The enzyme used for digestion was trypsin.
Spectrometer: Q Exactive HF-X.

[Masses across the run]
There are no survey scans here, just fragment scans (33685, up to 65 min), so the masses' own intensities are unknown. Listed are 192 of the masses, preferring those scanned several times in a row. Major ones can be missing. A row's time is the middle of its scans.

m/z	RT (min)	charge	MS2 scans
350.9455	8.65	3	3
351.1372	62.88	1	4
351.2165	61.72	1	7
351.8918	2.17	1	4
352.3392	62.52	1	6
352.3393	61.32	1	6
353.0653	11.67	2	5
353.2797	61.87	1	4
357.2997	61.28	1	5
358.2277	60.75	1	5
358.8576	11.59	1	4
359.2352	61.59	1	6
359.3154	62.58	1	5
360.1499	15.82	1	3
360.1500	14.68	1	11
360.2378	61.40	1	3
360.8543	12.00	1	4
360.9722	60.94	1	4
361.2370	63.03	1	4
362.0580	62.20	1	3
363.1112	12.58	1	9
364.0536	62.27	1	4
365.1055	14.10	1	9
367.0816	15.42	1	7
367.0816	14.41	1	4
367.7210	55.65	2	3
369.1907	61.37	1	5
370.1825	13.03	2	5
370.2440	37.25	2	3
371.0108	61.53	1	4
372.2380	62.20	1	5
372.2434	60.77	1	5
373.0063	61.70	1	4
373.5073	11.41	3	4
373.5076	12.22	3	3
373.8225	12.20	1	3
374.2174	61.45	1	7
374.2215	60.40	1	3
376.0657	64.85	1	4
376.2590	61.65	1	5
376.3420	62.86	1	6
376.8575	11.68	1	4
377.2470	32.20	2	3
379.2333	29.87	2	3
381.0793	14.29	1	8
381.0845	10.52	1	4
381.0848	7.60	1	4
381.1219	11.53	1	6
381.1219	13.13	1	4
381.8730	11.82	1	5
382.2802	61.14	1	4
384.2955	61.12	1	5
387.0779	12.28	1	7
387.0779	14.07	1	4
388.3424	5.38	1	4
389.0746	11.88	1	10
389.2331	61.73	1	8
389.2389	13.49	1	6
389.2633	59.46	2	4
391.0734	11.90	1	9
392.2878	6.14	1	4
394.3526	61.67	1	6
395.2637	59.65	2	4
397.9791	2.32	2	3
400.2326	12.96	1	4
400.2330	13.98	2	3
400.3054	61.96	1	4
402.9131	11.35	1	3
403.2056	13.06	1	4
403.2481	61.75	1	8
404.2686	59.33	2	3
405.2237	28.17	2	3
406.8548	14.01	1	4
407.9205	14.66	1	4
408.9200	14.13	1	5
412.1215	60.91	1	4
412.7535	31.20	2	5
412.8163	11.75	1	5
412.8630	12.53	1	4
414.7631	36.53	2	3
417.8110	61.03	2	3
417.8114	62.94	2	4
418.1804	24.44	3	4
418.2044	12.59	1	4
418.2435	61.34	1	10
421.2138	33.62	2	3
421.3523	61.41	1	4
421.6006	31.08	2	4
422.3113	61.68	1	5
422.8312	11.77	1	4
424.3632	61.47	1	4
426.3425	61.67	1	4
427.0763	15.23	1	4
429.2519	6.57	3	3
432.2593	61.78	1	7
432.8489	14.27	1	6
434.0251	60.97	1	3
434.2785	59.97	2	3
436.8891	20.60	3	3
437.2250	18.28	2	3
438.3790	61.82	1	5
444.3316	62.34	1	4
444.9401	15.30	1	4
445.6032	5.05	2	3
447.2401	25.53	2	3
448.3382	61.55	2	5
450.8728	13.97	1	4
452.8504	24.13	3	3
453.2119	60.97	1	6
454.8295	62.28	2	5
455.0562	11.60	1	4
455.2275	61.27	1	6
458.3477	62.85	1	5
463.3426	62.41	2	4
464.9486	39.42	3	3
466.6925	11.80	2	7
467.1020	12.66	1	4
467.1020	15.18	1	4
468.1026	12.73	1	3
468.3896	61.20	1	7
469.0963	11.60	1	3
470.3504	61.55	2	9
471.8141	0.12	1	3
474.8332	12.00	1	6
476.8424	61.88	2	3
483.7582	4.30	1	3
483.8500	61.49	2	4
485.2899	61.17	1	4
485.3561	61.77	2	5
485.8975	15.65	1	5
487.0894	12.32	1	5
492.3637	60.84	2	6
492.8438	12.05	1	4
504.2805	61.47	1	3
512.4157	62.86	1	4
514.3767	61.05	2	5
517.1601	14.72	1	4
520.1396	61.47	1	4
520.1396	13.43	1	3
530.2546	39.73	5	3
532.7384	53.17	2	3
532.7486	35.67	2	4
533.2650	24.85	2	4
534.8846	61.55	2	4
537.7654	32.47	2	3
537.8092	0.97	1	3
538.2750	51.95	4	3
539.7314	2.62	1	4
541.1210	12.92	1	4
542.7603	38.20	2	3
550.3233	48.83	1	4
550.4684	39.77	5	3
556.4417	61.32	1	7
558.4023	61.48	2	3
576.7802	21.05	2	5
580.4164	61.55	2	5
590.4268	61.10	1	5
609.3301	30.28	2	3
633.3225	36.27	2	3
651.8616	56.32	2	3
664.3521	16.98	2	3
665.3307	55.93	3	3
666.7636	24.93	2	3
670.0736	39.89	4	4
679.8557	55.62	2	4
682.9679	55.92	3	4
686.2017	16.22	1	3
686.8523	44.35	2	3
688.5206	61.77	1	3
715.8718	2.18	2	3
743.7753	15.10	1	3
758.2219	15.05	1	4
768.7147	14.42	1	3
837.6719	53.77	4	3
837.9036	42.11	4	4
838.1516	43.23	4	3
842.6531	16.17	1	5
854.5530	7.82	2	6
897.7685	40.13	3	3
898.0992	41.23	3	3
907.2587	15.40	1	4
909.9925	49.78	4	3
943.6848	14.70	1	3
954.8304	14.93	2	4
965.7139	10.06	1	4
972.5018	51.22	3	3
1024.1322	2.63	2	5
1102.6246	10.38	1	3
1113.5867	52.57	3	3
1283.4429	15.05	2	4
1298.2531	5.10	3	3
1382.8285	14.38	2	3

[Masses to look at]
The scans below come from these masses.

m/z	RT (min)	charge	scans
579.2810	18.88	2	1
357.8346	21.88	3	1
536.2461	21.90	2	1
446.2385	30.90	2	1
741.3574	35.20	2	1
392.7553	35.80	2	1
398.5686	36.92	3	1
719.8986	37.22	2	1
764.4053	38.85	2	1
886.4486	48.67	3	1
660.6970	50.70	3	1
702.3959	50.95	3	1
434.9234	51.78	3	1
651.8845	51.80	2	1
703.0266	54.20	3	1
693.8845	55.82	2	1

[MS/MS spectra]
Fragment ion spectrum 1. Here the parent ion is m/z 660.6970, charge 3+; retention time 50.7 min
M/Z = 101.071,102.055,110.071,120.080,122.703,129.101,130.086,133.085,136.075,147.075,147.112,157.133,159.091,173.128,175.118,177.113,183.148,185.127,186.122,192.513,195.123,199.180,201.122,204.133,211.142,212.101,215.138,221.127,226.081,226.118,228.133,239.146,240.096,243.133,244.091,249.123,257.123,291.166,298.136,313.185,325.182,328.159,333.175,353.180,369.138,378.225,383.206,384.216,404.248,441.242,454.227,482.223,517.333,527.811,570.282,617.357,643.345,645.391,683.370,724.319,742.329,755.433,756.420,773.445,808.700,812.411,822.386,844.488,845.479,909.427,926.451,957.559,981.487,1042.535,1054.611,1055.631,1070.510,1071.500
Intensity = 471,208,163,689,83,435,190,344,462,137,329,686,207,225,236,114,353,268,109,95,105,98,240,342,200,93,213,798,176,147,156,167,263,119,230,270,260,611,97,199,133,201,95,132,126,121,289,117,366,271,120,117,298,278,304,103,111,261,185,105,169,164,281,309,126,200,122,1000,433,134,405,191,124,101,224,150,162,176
Possible sequences: {"AIQQEIENPLAQQILSGK": "99%"}
Ion assignments:
Imm-Q 101.07
Imm-E 102.06
y1-H2O 129.10
y1-NH3 130.09
y1 147.11
a2 157.13
internal LS-CO 173.13
internal PL-CO 183.15
b2 185.13
y2-H2O 186.12
internal LS 201.12
y2 204.13
internal PL 211.14
internal NP 212.10
internal EI-CO 215.14
internal EN-H2O 226.08
internal EI 243.13
internal EN 244.09
internal QQ 257.12
y3 291.17
b3 313.19
internal NPL 325.18
internal AQQ 328.16
y7-H2O++ 378.23
y4 404.25
b4 441.24
internal IENP 454.23
y5 517.33
y10++ 527.81
b5 570.28
y6 645.39
b6 683.37
y7-H2O 755.43
y7-NH3 756.42
y7 773.45
b7 812.41
y8 844.49
b8-NH3 909.43
b8 926.45
y9 957.56
y10 1054.61

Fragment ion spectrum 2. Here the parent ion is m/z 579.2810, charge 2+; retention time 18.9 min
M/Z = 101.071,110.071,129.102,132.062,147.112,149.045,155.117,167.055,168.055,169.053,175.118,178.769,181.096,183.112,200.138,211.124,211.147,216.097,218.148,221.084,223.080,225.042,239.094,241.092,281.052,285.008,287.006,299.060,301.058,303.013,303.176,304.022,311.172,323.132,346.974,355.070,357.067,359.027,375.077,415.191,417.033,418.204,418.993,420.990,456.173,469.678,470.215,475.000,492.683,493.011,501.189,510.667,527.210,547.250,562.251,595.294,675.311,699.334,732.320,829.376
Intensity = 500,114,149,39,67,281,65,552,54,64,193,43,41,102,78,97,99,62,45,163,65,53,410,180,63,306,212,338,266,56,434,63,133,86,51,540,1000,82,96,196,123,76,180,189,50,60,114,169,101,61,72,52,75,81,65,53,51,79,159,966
Possible sequences: {"LSQPGGAEDQR": "99%"}
Ion assignments:
Imm-Q 101.07
y1 175.12
b2-H2O 183.11
y2 303.18
b3-H2O 311.17
y8++ 415.19
y3 418.20
y9-H2O++ 470.22
internal PGGAED 527.21
y4 547.25
y6 675.31
y7 732.32
y8 829.38

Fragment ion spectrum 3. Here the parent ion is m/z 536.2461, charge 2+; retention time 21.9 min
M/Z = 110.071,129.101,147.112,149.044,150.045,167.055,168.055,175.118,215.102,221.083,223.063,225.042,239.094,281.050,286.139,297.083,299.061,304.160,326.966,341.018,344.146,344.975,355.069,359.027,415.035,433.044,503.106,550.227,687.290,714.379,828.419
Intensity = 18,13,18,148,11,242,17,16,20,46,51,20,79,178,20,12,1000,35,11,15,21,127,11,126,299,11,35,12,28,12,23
Possible sequences: {"VDAVHMDER": "90%"}
Ion assignments:
Imm-H 110.07
y1 175.12
b2 215.10
b3 286.14
y2 304.16
y5++ 344.15
y4 550.23
y5 687.29

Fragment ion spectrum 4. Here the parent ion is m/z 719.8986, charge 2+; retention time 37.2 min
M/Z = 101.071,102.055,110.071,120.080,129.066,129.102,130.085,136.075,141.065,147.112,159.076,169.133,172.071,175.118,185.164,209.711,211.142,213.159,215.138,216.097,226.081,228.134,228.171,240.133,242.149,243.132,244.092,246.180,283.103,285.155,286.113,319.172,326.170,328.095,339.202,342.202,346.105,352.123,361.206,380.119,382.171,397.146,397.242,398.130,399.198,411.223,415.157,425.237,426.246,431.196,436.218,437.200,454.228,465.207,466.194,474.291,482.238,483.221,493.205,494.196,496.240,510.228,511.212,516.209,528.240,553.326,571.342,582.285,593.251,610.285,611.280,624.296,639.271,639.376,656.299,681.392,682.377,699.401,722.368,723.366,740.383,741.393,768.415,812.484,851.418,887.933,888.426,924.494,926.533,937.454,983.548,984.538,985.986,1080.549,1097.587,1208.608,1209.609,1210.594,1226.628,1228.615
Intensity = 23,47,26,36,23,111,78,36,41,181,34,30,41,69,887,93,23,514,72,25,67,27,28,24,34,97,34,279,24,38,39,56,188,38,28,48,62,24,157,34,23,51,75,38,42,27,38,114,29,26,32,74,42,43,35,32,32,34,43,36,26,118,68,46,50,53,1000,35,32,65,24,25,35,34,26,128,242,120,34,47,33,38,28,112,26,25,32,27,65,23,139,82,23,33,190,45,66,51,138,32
Possible sequences: {"VLENGNIQPLDVK": "99%"}
Ion assignments:
Imm-Q 101.07
Imm-E 102.06
y1-H2O 129.10
y1-NH3 130.09
y1 147.11
internal NG 172.07
a2 185.16
internal PL 211.14
b2 213.16
internal LE-CO 215.14
internal EN-CO 216.10
internal EN-H2O 226.08
internal NI 228.13
y2-H2O 228.17
internal IQ 242.15
internal LE 243.13
internal EN 244.09
y2 246.18
internal GNI 285.16
internal NGN 286.11
internal PLD 326.17
internal IQP 339.20
b3 342.20
y3 361.21
internal NGNI 399.20
internal ENGN 415.16
internal PLDV 425.24
internal QPLD 454.23
y4 474.29
b5-NH3 496.24
y5-H2O 553.33
y5 571.34
b6-NH3 610.29
y6-H2O 681.39
y6-NH3 682.38
y6 699.40
b7-NH3 723.37
b7 740.38
y7 812.48
b8-NH3 851.42
y8 926.53
y9 983.55
y10 1097.59
y11-H2O 1208.61
y11-NH3 1209.61
y11 1226.63

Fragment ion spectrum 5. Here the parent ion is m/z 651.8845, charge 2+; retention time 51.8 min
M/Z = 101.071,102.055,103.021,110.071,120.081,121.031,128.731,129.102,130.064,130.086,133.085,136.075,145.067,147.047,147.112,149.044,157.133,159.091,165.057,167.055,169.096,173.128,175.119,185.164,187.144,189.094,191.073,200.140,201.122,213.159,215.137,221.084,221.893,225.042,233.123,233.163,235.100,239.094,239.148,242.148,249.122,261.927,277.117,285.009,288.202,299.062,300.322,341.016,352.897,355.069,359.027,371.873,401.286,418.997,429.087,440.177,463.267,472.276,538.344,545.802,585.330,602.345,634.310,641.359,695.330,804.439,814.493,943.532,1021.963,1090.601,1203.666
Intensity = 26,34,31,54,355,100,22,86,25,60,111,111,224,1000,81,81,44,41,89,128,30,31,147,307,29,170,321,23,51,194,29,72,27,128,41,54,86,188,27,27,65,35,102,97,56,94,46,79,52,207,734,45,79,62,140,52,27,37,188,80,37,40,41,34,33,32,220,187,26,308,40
Possible sequences: {"VLFEYLHLLR": "99%"}
Ion assignments:
Imm-E 102.06
Imm-H 110.07
Imm-F 120.08
Imm-Y 136.08
y1 175.12
a2 185.16
b2 213.16
y2 288.20
y3 401.29
y7-H2O++ 463.27
y7++ 472.28
y4 538.34
y8++ 545.80
y9++ 602.35
y6 814.49
y7 943.53
y8 1090.60

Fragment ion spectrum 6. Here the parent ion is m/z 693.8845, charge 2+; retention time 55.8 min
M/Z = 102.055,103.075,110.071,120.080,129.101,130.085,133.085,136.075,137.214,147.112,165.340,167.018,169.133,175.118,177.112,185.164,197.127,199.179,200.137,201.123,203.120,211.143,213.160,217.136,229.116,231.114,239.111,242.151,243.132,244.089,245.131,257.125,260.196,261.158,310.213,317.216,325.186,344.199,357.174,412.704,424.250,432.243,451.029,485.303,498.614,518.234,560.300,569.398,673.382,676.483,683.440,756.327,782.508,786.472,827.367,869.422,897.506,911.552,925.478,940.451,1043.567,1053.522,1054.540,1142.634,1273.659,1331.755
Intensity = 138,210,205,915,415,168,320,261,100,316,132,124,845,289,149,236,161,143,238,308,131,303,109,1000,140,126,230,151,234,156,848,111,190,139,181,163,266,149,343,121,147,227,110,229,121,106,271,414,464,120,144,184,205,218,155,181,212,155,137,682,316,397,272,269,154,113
Possible sequences: {"LMVEQILQDVAK": "99%"}
Ion assignments:
Imm-E 102.06
y1-H2O 129.10
y1-NH3 130.09
y1 147.11
y2-H2O 200.14
y2-NH3 201.12
a2 217.14
b2 245.13
y3 317.22
b3 344.20
internal VEQ 357.17
y4 432.24
y5 560.30
y6 673.38
y7 786.47
y8-NH3 897.51
y9 1043.57
b9-NH3 1053.52
y10 1142.63
Looks chimeric with: LFQDHDLALLEVNPLVIK [z=3] - y2 260.20, b2 261.16, y5 569.40, y6 683.44, b6 756.33, y7 782.51, y8 911.55, b8 940.45

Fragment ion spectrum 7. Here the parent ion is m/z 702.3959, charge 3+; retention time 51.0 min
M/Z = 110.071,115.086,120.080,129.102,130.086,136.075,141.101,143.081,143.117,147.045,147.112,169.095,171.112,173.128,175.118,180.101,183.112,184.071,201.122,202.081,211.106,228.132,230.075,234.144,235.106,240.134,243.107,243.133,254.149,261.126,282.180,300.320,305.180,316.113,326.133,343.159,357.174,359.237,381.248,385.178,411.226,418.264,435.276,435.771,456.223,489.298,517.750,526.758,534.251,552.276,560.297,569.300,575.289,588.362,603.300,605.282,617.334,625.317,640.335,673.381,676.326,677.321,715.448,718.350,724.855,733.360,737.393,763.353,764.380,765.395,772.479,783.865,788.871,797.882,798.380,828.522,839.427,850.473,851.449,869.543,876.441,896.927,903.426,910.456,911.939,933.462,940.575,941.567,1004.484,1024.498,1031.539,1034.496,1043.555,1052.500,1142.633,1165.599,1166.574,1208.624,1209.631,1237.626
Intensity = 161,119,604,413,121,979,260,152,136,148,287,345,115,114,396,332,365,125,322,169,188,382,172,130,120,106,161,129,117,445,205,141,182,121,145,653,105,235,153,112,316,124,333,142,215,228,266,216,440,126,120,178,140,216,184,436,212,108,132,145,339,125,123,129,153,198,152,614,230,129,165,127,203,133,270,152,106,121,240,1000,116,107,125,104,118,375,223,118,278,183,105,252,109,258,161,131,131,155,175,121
Possible sequences: {"SRPYLFSNSLAPAIVAASIK": "99%"}
Ion assignments:
Imm-F 120.08
y1-H2O 129.10
y1-NH3 130.09
Imm-Y 136.08
y1 147.11
y4-NH3++ 201.12
internal APA 240.13
internal LAP 282.18
internal PAIV 381.25
y4 418.26
y9++ 435.28
y5 489.30
b9-H2O++ 517.75
b9++ 526.76
y6 588.36
b5 617.33
y19+++ 673.38
y8 772.48
b7 851.45
y9 869.54
y10 940.58
b9-H2O 1034.50
b9 1052.50
b10 1165.60

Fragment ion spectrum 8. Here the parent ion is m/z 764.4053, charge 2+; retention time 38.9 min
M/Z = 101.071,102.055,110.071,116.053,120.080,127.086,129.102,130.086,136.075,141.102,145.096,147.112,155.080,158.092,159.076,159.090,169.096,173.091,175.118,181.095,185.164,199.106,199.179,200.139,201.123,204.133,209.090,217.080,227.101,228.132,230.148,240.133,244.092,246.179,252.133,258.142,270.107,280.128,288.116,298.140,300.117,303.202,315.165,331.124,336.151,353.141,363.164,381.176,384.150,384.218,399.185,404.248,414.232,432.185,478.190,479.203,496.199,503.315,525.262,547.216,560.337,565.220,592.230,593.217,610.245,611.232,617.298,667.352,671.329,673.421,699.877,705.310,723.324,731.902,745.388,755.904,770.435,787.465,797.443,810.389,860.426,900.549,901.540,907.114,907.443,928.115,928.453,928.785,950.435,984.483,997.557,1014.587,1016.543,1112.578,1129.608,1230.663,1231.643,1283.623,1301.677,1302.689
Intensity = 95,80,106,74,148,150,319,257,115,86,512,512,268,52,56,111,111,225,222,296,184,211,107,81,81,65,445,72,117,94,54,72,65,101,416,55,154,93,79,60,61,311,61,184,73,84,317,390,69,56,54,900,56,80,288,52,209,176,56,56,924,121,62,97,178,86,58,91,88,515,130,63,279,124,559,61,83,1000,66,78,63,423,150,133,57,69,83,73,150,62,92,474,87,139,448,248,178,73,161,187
Possible sequences: {"EPATDNLNLGVTGVK": "99%"}
Ion assignments:
a1 102.06
y1-H2O 129.10
y1-NH3 130.09
internal PA-CO 141.10
internal AT-CO 145.10
y1 147.11
internal AT-H2O 155.08
internal TG 159.08
internal PA 169.10
internal AT 173.09
a2 199.11
internal NL-CO 200.14
internal VT 201.12
b2-H2O 209.09
internal TD 217.08
b2 227.10
internal NL 228.13
internal GVT-H2O 240.13
y2 246.18
internal GVT 258.14
internal ATD-H2O 270.11
b3-H2O 280.13
internal ATD 288.12
b3 298.14
y3 303.20
internal GVTG 315.17
internal TDN 331.12
b4-H2O 381.18
b4 399.19
y4 404.25
b5-H2O 496.20
y5 503.32
y6 560.34
b6-H2O 610.25
b6-NH3 611.23
y7 673.42
y14++ 699.88
b7-H2O 723.32
y8-NH3 770.44
y8 787.47
y9 900.55
y10-NH3 997.56
y10 1014.59
y11-NH3 1112.58
y11 1129.61
y12 1230.66

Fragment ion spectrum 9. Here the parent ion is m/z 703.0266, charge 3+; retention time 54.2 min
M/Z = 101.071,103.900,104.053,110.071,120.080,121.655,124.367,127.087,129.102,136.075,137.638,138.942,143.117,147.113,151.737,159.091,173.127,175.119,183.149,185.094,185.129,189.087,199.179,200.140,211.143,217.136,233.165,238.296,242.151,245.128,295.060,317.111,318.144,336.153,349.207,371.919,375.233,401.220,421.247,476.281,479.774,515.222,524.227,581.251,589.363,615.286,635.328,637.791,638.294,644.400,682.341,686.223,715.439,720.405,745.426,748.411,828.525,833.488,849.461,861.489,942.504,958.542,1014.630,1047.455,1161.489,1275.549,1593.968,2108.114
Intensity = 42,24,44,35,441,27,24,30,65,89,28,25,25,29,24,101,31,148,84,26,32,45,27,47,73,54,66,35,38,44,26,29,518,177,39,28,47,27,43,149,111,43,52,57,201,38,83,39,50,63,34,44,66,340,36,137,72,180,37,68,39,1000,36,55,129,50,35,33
Possible sequences: {"WGIHSTYSDNLLMLTLSR": "99%"}
Ion assignments:
Imm-M 104.05
Imm-H 110.07
Imm-Y 136.08
Imm-W 159.09
y1 175.12
y3 375.23
y4 476.28
b9-H2O++ 515.22
b9++ 524.23
b10++ 581.25
y5 589.36
b11++ 637.79
b11++ 13C 638.29
y6 720.41
y7 833.49
b9 1047.46
b10 1161.49

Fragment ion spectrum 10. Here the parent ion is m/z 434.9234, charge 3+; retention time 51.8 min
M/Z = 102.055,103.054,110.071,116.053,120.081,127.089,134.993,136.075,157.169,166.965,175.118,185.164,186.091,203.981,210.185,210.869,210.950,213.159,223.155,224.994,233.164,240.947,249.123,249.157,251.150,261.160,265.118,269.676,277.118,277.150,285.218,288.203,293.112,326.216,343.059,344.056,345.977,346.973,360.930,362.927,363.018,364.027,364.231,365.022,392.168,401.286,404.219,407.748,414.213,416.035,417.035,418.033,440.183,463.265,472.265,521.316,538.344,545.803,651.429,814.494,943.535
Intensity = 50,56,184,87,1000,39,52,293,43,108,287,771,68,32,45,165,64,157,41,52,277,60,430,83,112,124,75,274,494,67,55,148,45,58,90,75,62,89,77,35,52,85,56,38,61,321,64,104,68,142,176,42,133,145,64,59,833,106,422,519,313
Same neutral mass as scan 5, in a different charge state and at about the same time. Shared peaks include scan 5's y1, y2, y3, y4, y6, y7, y7++ and y8++.
Possible sequences: {"VLFEYLHLLR": "99%"}
Ion assignments:
Imm-E 102.06
Imm-H 110.07
Imm-F 120.08
Imm-Y 136.08
y1 175.12
a2 185.16
b2 213.16
internal LH-CO 223.16
internal FE-CO 249.12
internal LH 251.15
y4-NH3++ 261.16
internal EY-CO 265.12
y4++ 269.68
internal FE 277.12
y2 288.20
internal EY 293.11
y5++ 326.22
internal LHL 364.23
y3 401.29
y6++ 407.75
internal YLH 414.21
internal FEY 440.18
y7-H2O++ 463.27
y7++ 472.27
y4-NH3 521.32
y4 538.34
y8++ 545.80
y5 651.43
y6 814.49
y7 943.54

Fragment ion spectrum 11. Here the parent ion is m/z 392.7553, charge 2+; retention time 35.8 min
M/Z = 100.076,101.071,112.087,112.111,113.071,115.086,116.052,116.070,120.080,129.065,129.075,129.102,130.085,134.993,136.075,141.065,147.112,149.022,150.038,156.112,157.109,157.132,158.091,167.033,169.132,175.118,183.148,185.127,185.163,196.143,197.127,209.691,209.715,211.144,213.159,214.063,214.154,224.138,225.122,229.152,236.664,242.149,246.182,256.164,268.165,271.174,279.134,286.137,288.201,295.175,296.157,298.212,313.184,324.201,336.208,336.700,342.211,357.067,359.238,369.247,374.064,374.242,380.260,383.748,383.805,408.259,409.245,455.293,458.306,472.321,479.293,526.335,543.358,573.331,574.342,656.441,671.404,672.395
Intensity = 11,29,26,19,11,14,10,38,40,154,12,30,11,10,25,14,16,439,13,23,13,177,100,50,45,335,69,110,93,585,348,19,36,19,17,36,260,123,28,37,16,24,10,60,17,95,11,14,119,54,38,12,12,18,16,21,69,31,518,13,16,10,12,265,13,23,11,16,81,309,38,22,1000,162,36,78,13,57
Possible sequences: {"QIALALR": "90%", "QLALAIR": "5%"}
Ion assignments for the leading candidate:
a1 101.07
Imm-R-NH3 112.09
y1-H2O 157.11
internal IA-CO 157.13
y1-NH3 158.09
y1 175.12
internal IA 185.13
a2 214.15
b2-H2O 224.14
b2-NH3 225.12
y4++ 236.66
b2 242.15
internal ALA 256.16
y2-NH3 271.17
y2 288.20
b3-H2O 295.18
b3-NH3 296.16
internal IAL 298.21
b3 313.18
y3-NH3 342.21
y3 359.24
internal IALA 369.25
prec-H2O++ 383.75
b4-H2O 408.26
b4-NH3 409.25
y4-NH3 455.29
y4 472.32
b5-H2O 479.29
y5-NH3 526.34
y5 543.36
y6 656.44

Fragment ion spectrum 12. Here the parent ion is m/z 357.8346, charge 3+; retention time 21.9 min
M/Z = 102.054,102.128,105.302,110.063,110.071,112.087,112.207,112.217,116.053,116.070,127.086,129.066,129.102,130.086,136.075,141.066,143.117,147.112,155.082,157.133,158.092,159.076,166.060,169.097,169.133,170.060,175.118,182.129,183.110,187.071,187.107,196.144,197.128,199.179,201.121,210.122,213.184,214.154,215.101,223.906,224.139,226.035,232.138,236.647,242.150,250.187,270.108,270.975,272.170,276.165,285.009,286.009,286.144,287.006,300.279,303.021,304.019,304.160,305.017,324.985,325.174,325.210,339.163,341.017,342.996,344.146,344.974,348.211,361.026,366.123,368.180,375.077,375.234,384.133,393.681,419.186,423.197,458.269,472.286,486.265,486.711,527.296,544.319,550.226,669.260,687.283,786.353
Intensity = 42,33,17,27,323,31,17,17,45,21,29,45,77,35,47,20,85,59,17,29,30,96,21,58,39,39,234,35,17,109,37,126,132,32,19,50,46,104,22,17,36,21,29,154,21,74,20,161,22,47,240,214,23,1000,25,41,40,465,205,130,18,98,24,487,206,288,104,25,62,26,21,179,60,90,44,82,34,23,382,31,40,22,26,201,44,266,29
The same neutral mass as scan 3, in a different charge state and at about the same time. Recurring here: scan 3's b2, y1, y2, y4, y5 and y5++.
Possible sequences: {"VDAVHMDER": "99%"}
Ion assignments:
Imm-E 102.05
Imm-H 110.07
Imm-R-NH3 112.09
y1-NH3 158.09
y1 175.12
a2 187.11
b2 215.10
y2 304.16
y5++ 344.15
internal HMD 384.13
y6++ 393.68
y3 419.19
internal DAVH 423.20
y8++ 486.71
y4 550.23
y5 687.28
y6 786.35

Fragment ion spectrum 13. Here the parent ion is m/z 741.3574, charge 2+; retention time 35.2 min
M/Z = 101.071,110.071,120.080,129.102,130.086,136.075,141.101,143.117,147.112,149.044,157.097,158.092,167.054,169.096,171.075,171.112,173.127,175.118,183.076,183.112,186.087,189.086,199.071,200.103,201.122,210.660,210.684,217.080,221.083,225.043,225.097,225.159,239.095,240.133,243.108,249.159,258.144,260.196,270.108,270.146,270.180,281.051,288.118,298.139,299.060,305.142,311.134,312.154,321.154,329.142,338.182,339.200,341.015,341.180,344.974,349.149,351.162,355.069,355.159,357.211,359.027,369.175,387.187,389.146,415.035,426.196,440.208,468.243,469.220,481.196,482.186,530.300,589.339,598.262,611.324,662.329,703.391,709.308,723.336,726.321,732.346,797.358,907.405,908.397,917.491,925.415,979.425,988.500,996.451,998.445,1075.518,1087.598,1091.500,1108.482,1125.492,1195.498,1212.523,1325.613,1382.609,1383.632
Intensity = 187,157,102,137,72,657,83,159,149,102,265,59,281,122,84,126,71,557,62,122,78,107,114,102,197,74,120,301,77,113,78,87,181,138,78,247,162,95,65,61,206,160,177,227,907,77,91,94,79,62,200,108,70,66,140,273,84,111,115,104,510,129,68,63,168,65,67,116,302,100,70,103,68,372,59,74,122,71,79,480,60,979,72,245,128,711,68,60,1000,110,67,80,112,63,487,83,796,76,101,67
Possible sequences: {"VGLSEAQAQEMYR": "99%"}
Ion assignments:
Imm-Q 101.07
a2 129.10
Imm-Y 136.08
internal GL-CO 143.12
b2 157.10
y1-NH3 158.09
internal GL 171.11
internal LS-CO 173.13
y1 175.12
internal LS-H2O 183.11
internal SE-CO 189.09
internal SE-H2O 199.07
internal AQ 200.10
internal LS 201.12
internal SE 217.08
internal GLS-H2O 240.13
internal GLS 258.14
internal SEA-H2O 270.11
b3 270.18
internal SEA 288.12
internal EAQ-H2O 311.13
y2-NH3 321.15
internal EAQ 329.14
y2 338.18
b4-H2O 339.20
b4 357.21
internal GLSE 387.19
internal QEM 389.15
b5-H2O 468.24
y3 469.22
y4 598.26
y5 726.32
prec-H2O++ 732.35
y6 797.36
y7-H2O 907.41
y7 925.42
y8-NH3 979.43
y8 996.45
y9 1125.49
y10-NH3 1195.50
y10 1212.52
y11 1325.61

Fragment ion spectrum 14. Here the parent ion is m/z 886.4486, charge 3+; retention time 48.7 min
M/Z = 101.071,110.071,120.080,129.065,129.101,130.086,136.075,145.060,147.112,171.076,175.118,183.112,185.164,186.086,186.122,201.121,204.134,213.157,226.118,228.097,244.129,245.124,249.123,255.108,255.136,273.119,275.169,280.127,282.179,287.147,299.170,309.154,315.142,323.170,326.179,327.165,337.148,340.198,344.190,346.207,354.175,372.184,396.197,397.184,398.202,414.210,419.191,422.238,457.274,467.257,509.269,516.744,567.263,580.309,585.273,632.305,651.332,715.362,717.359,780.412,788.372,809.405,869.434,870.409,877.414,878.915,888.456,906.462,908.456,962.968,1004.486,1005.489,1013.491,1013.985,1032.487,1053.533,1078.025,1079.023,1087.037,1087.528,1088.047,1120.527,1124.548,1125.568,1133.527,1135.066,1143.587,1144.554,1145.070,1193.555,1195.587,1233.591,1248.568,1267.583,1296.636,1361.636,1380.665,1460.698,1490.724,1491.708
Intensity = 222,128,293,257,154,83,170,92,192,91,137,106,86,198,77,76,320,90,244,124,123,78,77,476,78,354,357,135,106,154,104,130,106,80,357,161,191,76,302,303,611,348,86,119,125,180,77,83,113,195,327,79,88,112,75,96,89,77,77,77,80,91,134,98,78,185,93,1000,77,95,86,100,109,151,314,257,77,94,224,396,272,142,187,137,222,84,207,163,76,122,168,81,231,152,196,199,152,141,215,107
Possible sequences: {"GAGSVIFTSTFVGHTAAFPGTAAYAAGK": "99%"}
Ion assignments:
a2 101.07
Imm-H 110.07
Imm-F 120.08
b2 129.07
y1-H2O 129.10
y1-NH3 130.09
Imm-Y 136.08
internal GS 145.06
y1 147.11
internal VI-CO 185.16
b3 186.09
y2-H2O 186.12
y2 204.13
internal VI 213.16
internal GSV-H2O 226.12
internal GSV 244.13
a4 245.12
internal FT 249.12
b4-H2O 255.11
y5++ 255.14
b4 273.12
y3 275.17
y7++ 326.18
internal PGTA 327.17
a5 344.19
y4 346.21
b5-H2O 354.18
b5 372.18
y9-H2O++ 396.20
internal PGTAA 398.20
b6-H2O 467.26
y5 509.27
y6 580.31
y7 651.33
b8-H2O 715.36
y15++ 717.36
y9 809.41
y10-H2O 888.46
y10 906.46
y20++ 962.97
y21-H2O++ 1004.49
y21++ 1013.49
y21++ 13C 1013.99
y11 1053.53
y22-H2O++ 1078.03
y22++ 1087.04
y12 1124.55
y23-NH3++ 1135.07
y23++ 1143.59
y13 1195.59
y14 1296.64
y16 1490.72

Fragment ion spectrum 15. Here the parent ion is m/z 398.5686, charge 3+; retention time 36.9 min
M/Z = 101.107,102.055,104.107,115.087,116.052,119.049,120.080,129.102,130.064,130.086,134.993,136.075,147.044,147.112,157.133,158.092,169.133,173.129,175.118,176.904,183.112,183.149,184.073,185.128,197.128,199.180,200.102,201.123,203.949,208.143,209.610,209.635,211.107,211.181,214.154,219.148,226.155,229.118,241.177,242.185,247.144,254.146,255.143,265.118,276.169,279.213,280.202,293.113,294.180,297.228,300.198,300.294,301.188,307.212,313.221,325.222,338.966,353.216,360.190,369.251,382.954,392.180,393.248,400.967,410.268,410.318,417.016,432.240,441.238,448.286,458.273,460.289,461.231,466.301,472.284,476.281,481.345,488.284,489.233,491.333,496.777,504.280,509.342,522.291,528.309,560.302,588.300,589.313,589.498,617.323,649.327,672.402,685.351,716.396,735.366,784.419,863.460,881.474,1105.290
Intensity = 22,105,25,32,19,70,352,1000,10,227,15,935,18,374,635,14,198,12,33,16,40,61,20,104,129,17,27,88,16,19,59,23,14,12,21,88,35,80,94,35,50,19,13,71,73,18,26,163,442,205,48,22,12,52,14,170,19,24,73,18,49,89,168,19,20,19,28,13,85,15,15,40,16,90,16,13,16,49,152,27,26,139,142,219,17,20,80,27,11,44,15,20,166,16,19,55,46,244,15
Possible sequences: {"AIKPVYEVFK": "99%"}
Ion assignments:
Imm-K 101.11
Imm-E 102.06
Imm-F 120.08
y1-H2O 129.10
y1-NH3 130.09
Imm-Y 136.08
y1 147.11
a2 157.13
b2 185.13
y3++ 197.13
internal EV-CO 201.12
internal EV-H2O 211.11
internal VF-CO 219.15
internal KP 226.16
internal EV 229.12
internal IK 242.19
internal VF 247.14
internal YE-CO 265.12
y2-H2O 276.17
internal YE 293.11
y2 294.18
b3 313.22
internal KPV 325.22
internal PVY 360.19
internal VYE 392.18
y3 393.25
y7-H2O++ 432.24
y7++ 441.24
a5 481.35
internal KPVY 488.28
internal PVYE 489.23
b5-H2O 491.33
y8-NH3++ 496.78
y4-H2O 504.28
b5 509.34
y4 522.29
internal PVYEV 588.30
b6 672.40
y5 685.35
internal PVYEVF 735.37
y6 784.42
y7-H2O 863.46
y7 881.47

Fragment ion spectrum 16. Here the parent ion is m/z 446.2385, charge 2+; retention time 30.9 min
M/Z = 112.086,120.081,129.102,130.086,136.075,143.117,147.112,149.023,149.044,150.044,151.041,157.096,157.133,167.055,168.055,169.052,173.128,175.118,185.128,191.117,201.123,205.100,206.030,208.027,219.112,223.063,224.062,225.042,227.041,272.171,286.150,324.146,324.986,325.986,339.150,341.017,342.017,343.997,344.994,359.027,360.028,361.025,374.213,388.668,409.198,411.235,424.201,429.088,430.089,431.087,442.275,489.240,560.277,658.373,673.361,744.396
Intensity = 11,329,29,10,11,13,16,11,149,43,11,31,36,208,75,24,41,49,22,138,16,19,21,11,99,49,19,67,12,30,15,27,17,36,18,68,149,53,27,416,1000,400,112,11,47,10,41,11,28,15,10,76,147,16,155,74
Possible sequences: {"FALADAQR": "99%"}
Ion assignments:
Imm-R-NH3 112.09
Imm-F 120.08
y1 175.12
a2 191.12
b2 219.11
y2-NH3 286.15
y3 374.21
y4 489.24
y5 560.28
y6 673.36
y7 744.40

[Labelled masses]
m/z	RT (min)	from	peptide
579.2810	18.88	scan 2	LSQPGGAEDQR
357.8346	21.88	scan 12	VDAVHMDER
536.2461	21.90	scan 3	VDAVHMDER
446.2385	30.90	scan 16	FALADAQR
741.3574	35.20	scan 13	VGLSEAQAQEMYR
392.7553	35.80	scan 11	QIALALR
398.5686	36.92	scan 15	AIKPVYEVFK
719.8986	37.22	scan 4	VLENGNIQPLDVK
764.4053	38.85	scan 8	EPATDNLNLGVTGVK
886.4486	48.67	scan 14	GAGSVIFTSTFVGHTAAFPGTAAYAAGK
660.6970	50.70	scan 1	AIQQEIENPLAQQILSGK
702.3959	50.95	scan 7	SRPYLFSNSLAPAIVAASIK
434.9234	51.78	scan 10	VLFEYLHLLR
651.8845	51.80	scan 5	VLFEYLHLLR
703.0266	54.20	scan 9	WGIHSTYSDNLLMLTLSR
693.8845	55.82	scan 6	LMVEQILQDVAK